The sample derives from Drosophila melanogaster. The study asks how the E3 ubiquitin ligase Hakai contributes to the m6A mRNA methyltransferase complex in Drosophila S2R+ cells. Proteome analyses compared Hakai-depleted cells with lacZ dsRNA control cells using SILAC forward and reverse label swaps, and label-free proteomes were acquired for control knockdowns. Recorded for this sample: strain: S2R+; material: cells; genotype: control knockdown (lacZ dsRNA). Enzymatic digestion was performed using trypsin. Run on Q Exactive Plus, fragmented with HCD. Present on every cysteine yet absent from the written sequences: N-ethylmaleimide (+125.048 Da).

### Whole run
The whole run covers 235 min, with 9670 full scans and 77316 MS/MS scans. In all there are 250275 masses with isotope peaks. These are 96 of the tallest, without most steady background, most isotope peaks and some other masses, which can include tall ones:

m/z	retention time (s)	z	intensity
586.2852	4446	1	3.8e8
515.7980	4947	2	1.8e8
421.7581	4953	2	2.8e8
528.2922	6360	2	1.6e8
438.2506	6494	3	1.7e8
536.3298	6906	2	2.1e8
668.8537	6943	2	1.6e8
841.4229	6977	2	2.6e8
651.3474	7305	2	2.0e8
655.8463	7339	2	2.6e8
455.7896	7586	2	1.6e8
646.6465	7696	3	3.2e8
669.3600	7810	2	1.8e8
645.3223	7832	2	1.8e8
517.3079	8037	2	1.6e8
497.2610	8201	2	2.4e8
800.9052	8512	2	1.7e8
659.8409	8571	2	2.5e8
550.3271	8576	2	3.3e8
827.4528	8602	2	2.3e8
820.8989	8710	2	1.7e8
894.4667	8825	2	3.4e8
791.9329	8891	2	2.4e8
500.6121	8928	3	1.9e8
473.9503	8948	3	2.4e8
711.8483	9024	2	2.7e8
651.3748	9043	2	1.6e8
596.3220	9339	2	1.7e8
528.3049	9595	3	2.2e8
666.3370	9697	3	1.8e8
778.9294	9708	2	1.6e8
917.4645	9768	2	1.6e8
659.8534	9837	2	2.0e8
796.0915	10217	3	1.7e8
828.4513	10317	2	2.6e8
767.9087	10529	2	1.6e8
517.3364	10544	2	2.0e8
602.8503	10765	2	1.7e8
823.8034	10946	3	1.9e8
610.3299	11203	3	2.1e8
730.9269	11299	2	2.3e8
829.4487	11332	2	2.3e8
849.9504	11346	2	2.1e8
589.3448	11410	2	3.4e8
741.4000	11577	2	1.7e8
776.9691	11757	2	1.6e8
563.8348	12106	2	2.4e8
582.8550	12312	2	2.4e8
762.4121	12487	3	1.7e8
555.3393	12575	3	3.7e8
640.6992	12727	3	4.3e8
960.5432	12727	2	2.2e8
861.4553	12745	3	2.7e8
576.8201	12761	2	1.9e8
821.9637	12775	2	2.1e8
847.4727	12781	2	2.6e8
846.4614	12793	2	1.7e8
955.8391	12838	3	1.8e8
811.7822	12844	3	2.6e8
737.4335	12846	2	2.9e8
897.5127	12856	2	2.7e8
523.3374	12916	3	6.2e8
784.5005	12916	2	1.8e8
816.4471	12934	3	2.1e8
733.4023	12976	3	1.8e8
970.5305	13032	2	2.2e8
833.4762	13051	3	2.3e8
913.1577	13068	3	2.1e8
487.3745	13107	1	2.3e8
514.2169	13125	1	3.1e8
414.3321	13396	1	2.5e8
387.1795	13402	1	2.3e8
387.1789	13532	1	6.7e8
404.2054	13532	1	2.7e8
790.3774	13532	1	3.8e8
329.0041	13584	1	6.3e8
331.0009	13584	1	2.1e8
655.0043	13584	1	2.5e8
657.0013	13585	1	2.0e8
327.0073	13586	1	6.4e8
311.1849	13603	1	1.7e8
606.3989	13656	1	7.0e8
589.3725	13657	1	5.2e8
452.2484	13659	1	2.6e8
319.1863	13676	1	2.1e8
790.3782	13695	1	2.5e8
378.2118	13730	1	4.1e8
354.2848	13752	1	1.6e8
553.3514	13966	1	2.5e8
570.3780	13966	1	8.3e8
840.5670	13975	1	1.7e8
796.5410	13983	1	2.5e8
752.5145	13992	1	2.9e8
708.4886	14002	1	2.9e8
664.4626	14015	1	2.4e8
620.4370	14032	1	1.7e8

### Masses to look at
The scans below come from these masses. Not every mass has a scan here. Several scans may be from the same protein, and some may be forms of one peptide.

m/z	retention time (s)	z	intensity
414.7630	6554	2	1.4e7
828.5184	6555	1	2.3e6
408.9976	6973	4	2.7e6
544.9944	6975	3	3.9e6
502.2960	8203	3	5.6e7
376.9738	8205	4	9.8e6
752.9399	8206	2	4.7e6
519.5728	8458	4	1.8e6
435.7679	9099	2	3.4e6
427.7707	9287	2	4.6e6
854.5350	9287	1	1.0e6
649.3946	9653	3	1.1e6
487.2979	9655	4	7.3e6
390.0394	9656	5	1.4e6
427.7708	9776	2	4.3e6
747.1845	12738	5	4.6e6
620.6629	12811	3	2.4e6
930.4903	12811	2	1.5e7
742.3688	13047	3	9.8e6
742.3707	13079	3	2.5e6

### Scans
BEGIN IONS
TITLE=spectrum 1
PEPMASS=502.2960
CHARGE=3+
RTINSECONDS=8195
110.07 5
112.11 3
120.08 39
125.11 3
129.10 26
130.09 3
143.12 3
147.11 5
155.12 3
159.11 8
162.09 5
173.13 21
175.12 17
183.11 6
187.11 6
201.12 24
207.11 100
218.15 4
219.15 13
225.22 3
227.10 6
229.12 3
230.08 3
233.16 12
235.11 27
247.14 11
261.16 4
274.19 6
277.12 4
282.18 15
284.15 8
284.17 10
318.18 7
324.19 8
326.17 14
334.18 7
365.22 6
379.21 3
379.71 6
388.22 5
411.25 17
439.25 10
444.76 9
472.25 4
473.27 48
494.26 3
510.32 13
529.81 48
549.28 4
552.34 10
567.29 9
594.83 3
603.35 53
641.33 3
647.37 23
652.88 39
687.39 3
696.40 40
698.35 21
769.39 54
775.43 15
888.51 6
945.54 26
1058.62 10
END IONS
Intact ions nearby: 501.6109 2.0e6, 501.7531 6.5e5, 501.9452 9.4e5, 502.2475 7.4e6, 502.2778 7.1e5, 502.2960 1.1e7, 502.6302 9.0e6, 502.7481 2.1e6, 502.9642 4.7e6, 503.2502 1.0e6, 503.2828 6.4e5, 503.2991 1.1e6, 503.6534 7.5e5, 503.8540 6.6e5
Top candidate: LSVFLGLQHVHVR - 99%
Source protein: Tubulin-specific chaperone D (Tbcd, Q9VQ78)
Labelled peaks: y10^2+ 603.35, y8^2+ 473.27, y9^2+ 529.81, y12^2+ 696.40, y11^2+ 652.88, imm(F) 120.08, y8 945.54, b2 201.12, y5 647.37, a2 173.13, y3 411.25, y1 175.12, y6 775.43, b3-H2O 282.18, internal-VF-CO 219.15, y4 510.32, internal-FL-CO 233.16, internal-VF 247.14, y9 1058.62, y7^2+ 444.76, internal-SV-CO 159.11, y5^2+ 324.19, internal-SVF 334.18, internal-FLG 318.18, y7 888.51, internal-SV 187.11, y2 274.19, b2-H2O 183.11, y6-NH3^2+ 379.71, imm(H) 110.07, y6^2+ 388.22, internal-FL 261.16, y12-H2O^2+ 687.39, y10-NH3^2+ 594.83
Probable co-eluting peptide: SFAGFEFAK [z=2] - y1 147.11, y2 218.15, b2 235.11, y3 365.22, y4 494.26, y5 641.33, y6 698.35, y7 769.39

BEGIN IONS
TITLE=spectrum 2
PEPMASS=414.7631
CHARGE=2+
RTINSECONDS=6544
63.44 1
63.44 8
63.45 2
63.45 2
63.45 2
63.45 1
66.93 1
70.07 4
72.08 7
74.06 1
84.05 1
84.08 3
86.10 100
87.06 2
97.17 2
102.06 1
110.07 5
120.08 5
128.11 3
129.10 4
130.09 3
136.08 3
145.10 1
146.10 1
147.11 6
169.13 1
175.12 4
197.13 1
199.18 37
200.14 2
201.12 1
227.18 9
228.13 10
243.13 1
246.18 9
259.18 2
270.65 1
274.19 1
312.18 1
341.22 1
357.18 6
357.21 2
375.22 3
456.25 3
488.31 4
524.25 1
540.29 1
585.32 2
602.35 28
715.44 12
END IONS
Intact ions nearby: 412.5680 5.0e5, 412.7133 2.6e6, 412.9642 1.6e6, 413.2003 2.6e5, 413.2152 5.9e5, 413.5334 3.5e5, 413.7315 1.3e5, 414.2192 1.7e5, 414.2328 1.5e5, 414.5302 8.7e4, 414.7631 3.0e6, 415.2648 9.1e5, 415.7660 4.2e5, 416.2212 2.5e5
Top candidate: LLNLEVK - 90%
Source protein: Tubulin-specific chaperone D (Tbcd, Q9VQ78)
Labelled peaks: imm(L/I) 86.10, a2 199.18, y5 602.35, y6 715.44, internal-LN 228.13, y2 246.18, b2 227.18, imm(V) 72.08, internal-NLE 357.18, y1 147.11, y1-H2O 129.10, y4 488.31, imm(K-NH3) 84.08, y3 375.22, y1-NH3 130.09, internal-NLEV 456.25, y5-NH3 585.32, y3-H2O 357.21, imm(N) 87.06, internal-LN-CO 200.14, b3 341.22, imm(E) 102.06, imm(E-H2O) 84.05, internal-LE 243.13

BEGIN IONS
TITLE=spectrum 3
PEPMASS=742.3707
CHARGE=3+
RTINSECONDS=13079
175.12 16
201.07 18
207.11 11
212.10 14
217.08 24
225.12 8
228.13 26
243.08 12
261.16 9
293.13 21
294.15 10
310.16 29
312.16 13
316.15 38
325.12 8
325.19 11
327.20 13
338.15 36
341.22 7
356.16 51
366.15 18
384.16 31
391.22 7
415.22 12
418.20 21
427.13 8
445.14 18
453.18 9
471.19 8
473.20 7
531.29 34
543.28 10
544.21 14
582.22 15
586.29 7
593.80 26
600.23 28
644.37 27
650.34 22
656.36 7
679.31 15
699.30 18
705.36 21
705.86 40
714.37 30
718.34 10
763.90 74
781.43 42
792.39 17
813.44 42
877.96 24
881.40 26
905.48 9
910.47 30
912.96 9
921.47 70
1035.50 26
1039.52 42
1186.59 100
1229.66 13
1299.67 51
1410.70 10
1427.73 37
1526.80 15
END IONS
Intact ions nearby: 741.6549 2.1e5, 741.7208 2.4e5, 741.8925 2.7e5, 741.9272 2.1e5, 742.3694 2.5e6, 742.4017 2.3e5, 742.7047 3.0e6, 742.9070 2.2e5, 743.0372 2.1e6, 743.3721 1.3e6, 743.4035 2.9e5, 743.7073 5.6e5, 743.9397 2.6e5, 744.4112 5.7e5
Top candidate: [Acetyl]-LCSEVVQIFEEHLLNER - 70%
Source protein: Tubulin-specific chaperone D (Tbcd, Q9VQ78), if the peptide is right
Labelled peaks: b9 1186.59, y12^2+ 763.90, y15^2+ 921.47, a2 356.16, y10 1299.67, b8 1039.52, y13^2+ 813.44, y6 781.43, y11-NH3^2+ 705.86, internal-SEV 316.15, y11 1427.73, y4 531.29, b2 384.16, y7 910.47, y11^2+ 714.37, b4 600.23, y5 644.37, y16^2+ 1035.50, y9^2+ 593.80, internal-VQ 228.13, y14^2+ 877.96, internal-SE 217.08, y10^2+ 650.34, y3 418.20, y11-H2O^2+ 705.36, internal-CSE 445.14, b5 699.30, b2-H2O 366.15, y1 175.12, b4-H2O 582.22, y12 1526.80, internal-CSEV 544.21, internal-VVQ 327.20, internal-SEVV 415.22, y11-NH3 1410.70, y15-NH3^2+ 912.96, internal-IF 261.16, b3-H2O 453.18, b3 471.19, internal-CSE-H2O 427.13, internal-VQI 341.22, y6^2+ 391.22

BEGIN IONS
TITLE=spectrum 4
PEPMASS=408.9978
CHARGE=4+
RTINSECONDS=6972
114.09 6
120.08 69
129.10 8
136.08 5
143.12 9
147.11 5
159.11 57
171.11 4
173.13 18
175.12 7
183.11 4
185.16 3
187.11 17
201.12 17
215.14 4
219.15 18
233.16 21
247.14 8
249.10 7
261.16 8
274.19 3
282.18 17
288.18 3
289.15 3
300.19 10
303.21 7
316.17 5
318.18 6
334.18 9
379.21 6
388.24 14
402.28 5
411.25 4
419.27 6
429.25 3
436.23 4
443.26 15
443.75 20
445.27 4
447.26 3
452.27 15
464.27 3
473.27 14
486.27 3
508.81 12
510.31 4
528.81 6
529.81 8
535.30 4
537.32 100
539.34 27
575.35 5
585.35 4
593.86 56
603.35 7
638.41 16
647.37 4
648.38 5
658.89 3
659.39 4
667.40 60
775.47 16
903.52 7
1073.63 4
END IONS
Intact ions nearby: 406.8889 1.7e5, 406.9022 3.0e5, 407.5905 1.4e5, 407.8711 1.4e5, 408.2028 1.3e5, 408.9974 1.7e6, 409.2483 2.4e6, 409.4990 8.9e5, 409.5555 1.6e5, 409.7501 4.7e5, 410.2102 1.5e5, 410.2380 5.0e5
Relative to scan 1, the neutral mass is about 128.10 Da heavier. The peaks in common include scan 1's b2. Shifted by that mass: that scan's y1 to 303.21 (y2 here), y2 to 402.28 (y3 here), y3 to 539.34 (y4 here), y4 to 638.41 (y5 here), y5 to 775.47 (y6 here).
Top candidate: LSVFLGLQHVHVRK - 99%
Source protein: Tubulin-specific chaperone D (Tbcd, Q9VQ78)
Labelled peaks: y9^2+ 537.32, imm(F) 120.08, y11^2+ 667.40, internal-SV-CO 159.11, y10^2+ 593.86, y4 539.34, internal-FL-CO 233.16, y7-NH3^2+ 443.75, a2 173.13, internal-VF-CO 219.15, internal-SV 187.11, b3-H2O 282.18, b2 201.12, y6 775.47, y5 638.41, y7^2+ 452.27, y6^2+ 388.24, y8^2+ 508.81, b3 300.19, internal-SVF 334.18, internal-LG-CO 143.12, internal-VF 247.14, internal-FL 261.16, y1-H2O 129.10, y7 903.52, y2 303.21, y9-NH3^2+ 528.81, internal-FLG 318.18, a4 419.27, y3 402.28, internal-SVF-H2O 316.17, y1 147.11, y10-NH3^2+ 585.35, internal-GLQH 436.23, y9 1073.63, b2-H2O 183.11, y11-NH3^2+ 13C 659.39, y11^3+ 445.27, internal-LG 171.11, b4 447.26, y11-NH3^2+ 658.89, b4-H2O 429.25

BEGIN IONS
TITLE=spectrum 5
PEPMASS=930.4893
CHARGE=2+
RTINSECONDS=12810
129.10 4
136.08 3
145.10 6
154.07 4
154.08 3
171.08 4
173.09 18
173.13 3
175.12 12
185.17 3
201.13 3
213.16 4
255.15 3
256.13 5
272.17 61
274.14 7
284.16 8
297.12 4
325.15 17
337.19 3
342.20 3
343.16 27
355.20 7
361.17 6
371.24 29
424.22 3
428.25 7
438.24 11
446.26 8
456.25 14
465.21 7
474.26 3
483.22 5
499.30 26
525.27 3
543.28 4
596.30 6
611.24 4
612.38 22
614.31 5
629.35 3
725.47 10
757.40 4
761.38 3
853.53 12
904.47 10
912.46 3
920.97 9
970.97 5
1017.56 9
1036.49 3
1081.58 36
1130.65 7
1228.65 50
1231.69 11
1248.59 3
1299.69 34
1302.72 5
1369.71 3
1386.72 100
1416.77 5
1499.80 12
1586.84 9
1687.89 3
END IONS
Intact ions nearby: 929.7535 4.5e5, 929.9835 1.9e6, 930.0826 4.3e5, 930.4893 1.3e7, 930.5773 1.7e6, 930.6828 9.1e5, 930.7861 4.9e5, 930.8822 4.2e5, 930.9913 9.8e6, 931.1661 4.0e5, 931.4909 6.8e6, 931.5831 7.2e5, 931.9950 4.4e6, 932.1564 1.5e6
Top candidate: TATSISAFCQLLQVPR - 99%
Source protein: Tubulin-specific chaperone D (Tbcd, Q9VQ78)
Labelled peaks: y11 1386.72, y2 272.17, y9 1228.65, y8 1081.58, y10 1299.69, y3 371.24, b4-H2O 343.16, y4 499.30, y5 612.38, b2 173.09, b5-H2O 456.25, y12 1499.80, y7 853.53, y1 175.12, y6 725.47, y13 1586.84, a5 446.26, b3 274.14, b4 361.17, a2 145.10, b7-H2O 614.31, b3-H2O 256.13, b6-H2O 543.28, y11-NH3 1369.71, b8-H2O 761.38, internal-SI-CO 173.13, internal-SI 201.13, y14 1687.89, y2-NH3 255.15, b11 1248.59, b5 474.26

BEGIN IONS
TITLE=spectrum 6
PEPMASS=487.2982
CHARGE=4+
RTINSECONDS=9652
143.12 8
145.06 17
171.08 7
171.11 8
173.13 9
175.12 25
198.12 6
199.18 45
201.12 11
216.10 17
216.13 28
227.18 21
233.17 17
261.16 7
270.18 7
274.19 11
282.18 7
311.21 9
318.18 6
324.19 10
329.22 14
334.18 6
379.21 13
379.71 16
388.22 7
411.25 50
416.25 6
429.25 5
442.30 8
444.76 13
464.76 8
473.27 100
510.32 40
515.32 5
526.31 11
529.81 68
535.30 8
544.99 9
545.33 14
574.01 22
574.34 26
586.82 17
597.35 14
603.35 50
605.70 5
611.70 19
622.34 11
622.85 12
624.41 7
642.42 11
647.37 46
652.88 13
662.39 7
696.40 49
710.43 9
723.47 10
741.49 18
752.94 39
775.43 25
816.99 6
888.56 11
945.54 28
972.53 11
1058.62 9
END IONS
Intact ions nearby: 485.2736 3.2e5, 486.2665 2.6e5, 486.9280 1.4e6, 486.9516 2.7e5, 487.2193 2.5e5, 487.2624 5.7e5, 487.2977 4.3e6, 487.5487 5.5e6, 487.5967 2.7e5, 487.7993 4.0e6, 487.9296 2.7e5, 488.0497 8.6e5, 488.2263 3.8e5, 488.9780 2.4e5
Against scan 1, this peptide measures about 441.30 Da heavier. Shared peaks include scan 1's y7^2+, y8, y8^2+, y9, y9^2+, y10^2+, y11^2+ and y12^2+. Shifted by that mass: scan 1's b2 to 642.42 (b6 here).
Top candidate: ILSKLSVFLGLQHVHVR - 99%
Source protein: Tubulin-specific chaperone D (Tbcd, Q9VQ78)
Labelled peaks: y8^2+ 473.27, y9^2+ 529.81, y3 411.25, y10^2+ 603.35, y12^2+ 696.40, y5 647.37, a2 199.18, y4 510.32, y13^2+ 752.94, internal-SK 216.13, y8 945.54, y15^3+ 13C 574.34, y1 175.12, y6 775.43, y15^3+ 574.01, b2 227.18, y16^3+ 611.70, b7 741.49, internal-FL-CO 233.17, y6-NH3^2+ 379.71, y14^3+ 13C 545.33, internal-LSK 329.22, y7^2+ 444.76, y11^2+ 652.88, b8 888.56, b6 642.42, y2 274.19, internal-LS 201.12, y5^2+ 324.19, b7-H2O 723.47, y14^3+ 544.99, y9 1058.62, internal-LS-CO 173.13, internal-LSK-H2O 311.21, internal-LG-CO 143.12, y8-NH3^2+ 464.76, b4 442.30, internal-LG 171.11, y6^2+ 388.22, b6-H2O 624.41, internal-FL 261.16, internal-FLG 318.18, internal-SVF 334.18, y14^2+ 816.99, internal-SK-H2O 198.12, internal-SKLS 416.25

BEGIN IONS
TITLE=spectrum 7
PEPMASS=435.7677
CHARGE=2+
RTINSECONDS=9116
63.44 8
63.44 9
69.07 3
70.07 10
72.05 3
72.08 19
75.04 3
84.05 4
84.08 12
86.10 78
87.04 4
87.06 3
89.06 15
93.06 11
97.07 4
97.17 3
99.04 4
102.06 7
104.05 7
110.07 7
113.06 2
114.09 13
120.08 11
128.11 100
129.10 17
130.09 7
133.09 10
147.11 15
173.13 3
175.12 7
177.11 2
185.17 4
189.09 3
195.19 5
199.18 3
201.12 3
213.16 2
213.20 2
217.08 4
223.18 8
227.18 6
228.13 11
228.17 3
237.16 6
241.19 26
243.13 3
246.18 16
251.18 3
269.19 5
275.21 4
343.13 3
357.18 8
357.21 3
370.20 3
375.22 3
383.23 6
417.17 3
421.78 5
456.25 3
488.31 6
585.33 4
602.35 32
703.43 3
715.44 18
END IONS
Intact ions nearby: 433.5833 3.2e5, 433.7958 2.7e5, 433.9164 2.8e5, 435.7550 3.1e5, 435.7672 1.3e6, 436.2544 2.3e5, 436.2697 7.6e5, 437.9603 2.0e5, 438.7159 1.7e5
Relative to scan 2, this peptide measures about 42.01 Da heavier. Shared peaks include that scan's y1, y2, y3, y4, y5 and y6. Shifted by that mass: scan 2's b2 to 269.19, b3 to 383.23.
Top candidate: [Acetyl]-LLNLEVK - 85%
Source protein: Tubulin-specific chaperone D (Tbcd, Q9VQ78)
Labelled peaks: a1 128.11, imm(L/I) 86.10, y5 602.35, a2 241.19, imm(V) 72.08, y6 715.44, y1-H2O 129.10, y2 246.18, y1 147.11, imm(K-NH3) 84.08, internal-LN 228.13, internal-NLE 357.18, y1-NH3 130.09, imm(E) 102.06, y4 488.31, b3 383.23, b2 269.19, imm(E-H2O) 84.05, y5-NH3 585.33, y3 375.22, y3-H2O 357.21, b2-H2O 251.18, internal-NLEV 456.25, imm(N) 87.06, y2-H2O 228.17, internal-LE 243.13

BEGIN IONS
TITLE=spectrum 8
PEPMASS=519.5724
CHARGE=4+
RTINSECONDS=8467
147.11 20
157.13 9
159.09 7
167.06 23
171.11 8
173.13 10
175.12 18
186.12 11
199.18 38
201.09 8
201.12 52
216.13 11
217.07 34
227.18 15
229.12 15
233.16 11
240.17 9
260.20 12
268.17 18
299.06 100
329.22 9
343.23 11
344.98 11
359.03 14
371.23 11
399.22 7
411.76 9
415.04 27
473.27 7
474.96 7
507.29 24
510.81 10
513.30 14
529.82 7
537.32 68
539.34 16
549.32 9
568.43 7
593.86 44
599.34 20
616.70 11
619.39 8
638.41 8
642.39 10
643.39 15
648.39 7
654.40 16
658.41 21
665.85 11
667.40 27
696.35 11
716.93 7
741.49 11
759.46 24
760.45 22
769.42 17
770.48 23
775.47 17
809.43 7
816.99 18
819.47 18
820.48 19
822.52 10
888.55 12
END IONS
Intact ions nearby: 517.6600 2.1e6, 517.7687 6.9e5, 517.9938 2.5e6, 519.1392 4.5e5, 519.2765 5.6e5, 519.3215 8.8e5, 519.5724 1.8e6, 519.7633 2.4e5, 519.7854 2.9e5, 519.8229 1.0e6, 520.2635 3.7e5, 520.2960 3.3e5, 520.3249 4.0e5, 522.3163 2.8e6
Top candidate: ILSKLSVFLGLQHVHVRK picked at isotope +1 - 99%
Source protein: Tubulin-specific chaperone D (Tbcd, Q9VQ78)
Labelled peaks: y9^2+ 537.32, y10^2+ 593.86, a2 199.18, y11^2+ 667.40, b14-H2O^2+ 759.46, y13^3+ 507.29, y13^2+ 760.45, y1 147.11, y14^2+ 816.99, y6 775.47, y4 539.34, y17^3+ 654.40, b2 227.18, b17^3+ 643.39, b8 888.55, b7 741.49, y16^3+ 616.70, internal-LSK 329.22, y5 638.41, y12^2+ 716.93

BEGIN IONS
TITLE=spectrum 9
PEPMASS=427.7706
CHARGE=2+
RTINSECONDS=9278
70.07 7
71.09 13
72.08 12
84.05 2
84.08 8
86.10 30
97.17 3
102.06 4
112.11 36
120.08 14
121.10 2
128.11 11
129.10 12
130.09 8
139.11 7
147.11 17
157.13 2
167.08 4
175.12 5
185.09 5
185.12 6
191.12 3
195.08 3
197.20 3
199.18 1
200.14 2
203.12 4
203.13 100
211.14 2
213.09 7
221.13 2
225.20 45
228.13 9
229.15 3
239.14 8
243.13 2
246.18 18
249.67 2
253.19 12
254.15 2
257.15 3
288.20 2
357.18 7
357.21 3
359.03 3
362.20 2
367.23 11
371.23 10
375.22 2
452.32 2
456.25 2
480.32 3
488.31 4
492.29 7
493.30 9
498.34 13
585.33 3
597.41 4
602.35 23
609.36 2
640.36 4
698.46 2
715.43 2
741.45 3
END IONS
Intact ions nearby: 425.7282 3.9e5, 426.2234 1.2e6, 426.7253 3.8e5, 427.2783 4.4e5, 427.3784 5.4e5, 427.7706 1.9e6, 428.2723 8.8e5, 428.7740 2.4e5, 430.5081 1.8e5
Relative to scan 2, this peptide measures about 26.01 Da heavier. The peaks in common include that scan's y1, y2, y3, y4, y5 and y6. Moved by the same mass: that scan's b2 to 253.19, b3 to 367.23.
Top candidate: [Delta:H(2)C(2)]-LLNLEVK - 85%
Source protein: Tubulin-specific chaperone D (Tbcd, Q9VQ78)
Labelled peaks: a2 225.20, a1 112.11, imm(L/I) 86.10, y5 602.35, y2 246.18, y1 147.11, b2 253.19, imm(V) 72.08, y1-H2O 129.10, b3 367.23, internal-LN 228.13, y1-NH3 130.09, imm(K-NH3) 84.08, internal-NLE 357.18, imm(E) 102.06, y4 488.31, y3-H2O 357.21, b4 480.32, y2-NH3 229.15, y5-NH3 585.33, internal-LN-CO 200.14, b5 609.36, a4 452.32, y3 375.22, imm(E-H2O) 84.05, internal-NLEV 456.25, internal-LE 243.13, y6 715.43

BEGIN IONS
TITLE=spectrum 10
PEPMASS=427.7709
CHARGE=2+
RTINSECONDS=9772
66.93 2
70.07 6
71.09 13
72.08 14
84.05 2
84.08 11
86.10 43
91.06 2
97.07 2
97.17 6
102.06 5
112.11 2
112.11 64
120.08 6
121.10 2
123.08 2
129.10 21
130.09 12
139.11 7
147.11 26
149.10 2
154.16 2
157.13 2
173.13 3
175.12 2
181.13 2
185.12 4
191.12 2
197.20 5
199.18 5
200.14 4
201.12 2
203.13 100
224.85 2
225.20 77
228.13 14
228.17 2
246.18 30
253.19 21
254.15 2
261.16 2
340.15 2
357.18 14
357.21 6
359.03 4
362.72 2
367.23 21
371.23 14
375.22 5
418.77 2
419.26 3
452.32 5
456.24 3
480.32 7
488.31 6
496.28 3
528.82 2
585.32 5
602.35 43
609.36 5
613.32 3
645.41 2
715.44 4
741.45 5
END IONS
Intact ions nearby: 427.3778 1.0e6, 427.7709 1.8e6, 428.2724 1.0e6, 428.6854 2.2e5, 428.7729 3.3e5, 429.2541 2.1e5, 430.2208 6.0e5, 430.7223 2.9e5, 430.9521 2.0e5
The same precursor as scan 9, but 8 min later. The peaks in common include that scan's b4, b5, y1, y2, y3, y4, y5 and y6.
Top candidate: [Delta:H(2)C(2)]-LLNLEVK - 85%
Source protein: Tubulin-specific chaperone D (Tbcd, Q9VQ78)
Labelled peaks: a2 225.20, a1 112.11, imm(L/I) 86.10, y5 602.35, y2 246.18, y1 147.11, y1-H2O 129.10, b3 367.23, b2 253.19, internal-NLE 357.18, imm(V) 72.08, internal-LN 228.13, y1-NH3 130.09, imm(K-NH3) 84.08, b4 480.32, y4 488.31, y3-H2O 357.21, y5-NH3 585.32, y3 375.22, imm(E) 102.06, b5 609.36, a4 452.32, internal-LN-CO 200.14, y6 715.44, prec-NH3^2+ 419.26, internal-NLEV 456.24, y2-H2O 228.17, prec-H2O^2+ 418.77, imm(E-H2O) 84.05

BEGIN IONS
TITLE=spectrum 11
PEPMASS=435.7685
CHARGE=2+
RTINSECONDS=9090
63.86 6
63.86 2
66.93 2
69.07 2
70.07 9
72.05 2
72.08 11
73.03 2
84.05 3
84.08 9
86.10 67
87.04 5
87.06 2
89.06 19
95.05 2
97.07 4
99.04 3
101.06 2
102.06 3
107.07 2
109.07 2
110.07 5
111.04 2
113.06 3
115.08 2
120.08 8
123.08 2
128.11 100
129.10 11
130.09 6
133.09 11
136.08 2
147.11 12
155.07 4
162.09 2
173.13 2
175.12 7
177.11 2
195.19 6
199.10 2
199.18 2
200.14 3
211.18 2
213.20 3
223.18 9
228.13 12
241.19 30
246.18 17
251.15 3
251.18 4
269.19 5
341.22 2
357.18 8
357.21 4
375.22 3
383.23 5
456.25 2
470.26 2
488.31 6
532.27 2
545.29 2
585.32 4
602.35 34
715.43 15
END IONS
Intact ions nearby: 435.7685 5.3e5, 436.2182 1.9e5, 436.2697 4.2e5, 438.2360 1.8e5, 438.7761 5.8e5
Same precursor as scan 7 and at about the same time. Recurring here: scan 7's b2, b3, y1, y2, y3, y4, y5 and y6.
Top candidate: [Acetyl]-LLNLEVK - 85%
Source protein: Tubulin-specific chaperone D (Tbcd, Q9VQ78)
Labelled peaks: a1 128.11, imm(L/I) 86.10, y5 602.35, a2 241.19, y2 246.18, y6 715.43, y1 147.11, internal-LN 228.13, y1-H2O 129.10, imm(V) 72.08, imm(K-NH3) 84.08, internal-NLE 357.18, y1-NH3 130.09, y4 488.31, b3 383.23, b2 269.19, b2-H2O 251.18, y3-H2O 357.21, y5-NH3 585.32, imm(E) 102.06, imm(E-H2O) 84.05, internal-LN-CO 200.14, y3 375.22, internal-NLEV 456.25, internal-LNL 341.22, internal-LNLE 470.26, imm(N) 87.06

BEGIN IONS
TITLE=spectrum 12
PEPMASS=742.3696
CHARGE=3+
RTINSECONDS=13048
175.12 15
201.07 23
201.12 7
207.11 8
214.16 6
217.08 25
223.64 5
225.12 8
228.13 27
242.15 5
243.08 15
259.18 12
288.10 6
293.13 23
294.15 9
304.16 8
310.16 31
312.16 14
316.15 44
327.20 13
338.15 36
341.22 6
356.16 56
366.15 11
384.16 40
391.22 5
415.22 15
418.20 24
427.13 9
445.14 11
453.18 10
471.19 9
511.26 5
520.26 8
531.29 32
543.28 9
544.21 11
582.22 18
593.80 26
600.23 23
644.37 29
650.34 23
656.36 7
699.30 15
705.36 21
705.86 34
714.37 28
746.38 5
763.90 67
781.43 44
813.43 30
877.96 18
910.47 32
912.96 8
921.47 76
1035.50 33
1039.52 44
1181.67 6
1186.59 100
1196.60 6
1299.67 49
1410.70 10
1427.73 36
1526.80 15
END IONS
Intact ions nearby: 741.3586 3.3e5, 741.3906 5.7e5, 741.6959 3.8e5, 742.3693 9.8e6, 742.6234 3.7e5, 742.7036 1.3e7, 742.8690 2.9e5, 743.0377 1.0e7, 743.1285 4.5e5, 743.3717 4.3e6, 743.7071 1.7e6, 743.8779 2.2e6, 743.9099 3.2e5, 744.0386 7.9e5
Top candidate: [Acetyl]-LCSEVVQIFEEHLLNER - 75%
Source protein: Tubulin-specific chaperone D (Tbcd, Q9VQ78), if the peptide is right
Labelled peaks: b9 1186.59, y15^2+ 921.47, y12^2+ 763.90, a2 356.16, y10 1299.67, b8 1039.52, y6 781.43, internal-SEV 316.15, b2 384.16, y11 1427.73, y11-NH3^2+ 705.86, y16^2+ 1035.50, y4 531.29, y7 910.47, y13^2+ 813.43, y5 644.37, y11^2+ 714.37, internal-VQ 228.13, y9^2+ 593.80, internal-SE 217.08, y3 418.20, b4 600.23, y10^2+ 650.34, y11-H2O^2+ 705.36, b4-H2O 582.22, y14^2+ 877.96, b5 699.30, internal-SEVV 415.22, y12 1526.80, y1 175.12, internal-VVQ 327.20, internal-CSE 445.14, b2-H2O 366.15, internal-CSEV 544.21, y11-NH3 1410.70, b3-H2O 453.18, internal-CSE-H2O 427.13, b3 471.19, y15-NH3^2+ 912.96, y2 304.16, y8^2+ 520.26, internal-VQI 341.22, internal-QI-CO 214.16, y6^2+ 391.22, internal-QI 242.15, y8-H2O^2+ 511.26

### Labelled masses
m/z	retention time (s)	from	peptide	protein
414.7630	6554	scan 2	LLNLEVK	Tbcd
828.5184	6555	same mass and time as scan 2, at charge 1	LLNLEVK	Tbcd
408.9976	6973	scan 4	LSVFLGLQHVHVRK	Tbcd
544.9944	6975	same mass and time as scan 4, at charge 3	LSVFLGLQHVHVRK	Tbcd
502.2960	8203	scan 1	LSVFLGLQHVHVR	Tbcd
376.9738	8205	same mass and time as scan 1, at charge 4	LSVFLGLQHVHVR	Tbcd
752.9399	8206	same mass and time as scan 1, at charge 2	LSVFLGLQHVHVR	Tbcd
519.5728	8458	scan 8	ILSKLSVFLGLQHVHVRK picked at isotope +1	Tbcd
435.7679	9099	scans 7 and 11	[Acetyl]-LLNLEVK	Tbcd
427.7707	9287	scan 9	[Delta:H(2)C(2)]-LLNLEVK	Tbcd
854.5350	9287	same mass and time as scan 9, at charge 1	[Delta:H(2)C(2)]-LLNLEVK	Tbcd
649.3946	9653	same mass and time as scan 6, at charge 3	ILSKLSVFLGLQHVHVR	Tbcd
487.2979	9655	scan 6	ILSKLSVFLGLQHVHVR	Tbcd
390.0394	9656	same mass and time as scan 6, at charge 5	ILSKLSVFLGLQHVHVR	Tbcd
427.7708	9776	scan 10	[Delta:H(2)C(2)]-LLNLEVK	Tbcd
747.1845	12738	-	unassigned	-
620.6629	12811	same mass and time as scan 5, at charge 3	TATSISAFCQLLQVPR	Tbcd
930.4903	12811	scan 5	TATSISAFCQLLQVPR	Tbcd
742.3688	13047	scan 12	[Acetyl]-LCSEVVQIFEEHLLNER (uncertain)	Tbcd, if the peptide is right
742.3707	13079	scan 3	[Acetyl]-LCSEVVQIFEEHLLNER (uncertain)	Tbcd, if the peptide is right

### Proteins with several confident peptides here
- Scans 1, 2, 4, 5, 6, 7, 8, 9, 10 and 11: 6 peptides of Tubulin-specific chaperone D (Tbcd, Q9VQ78). These scans cover residues 1062-1068, 1076-1091 and 1096-1113 of its 1189 residues. Scans 3 and 12 may belong here too.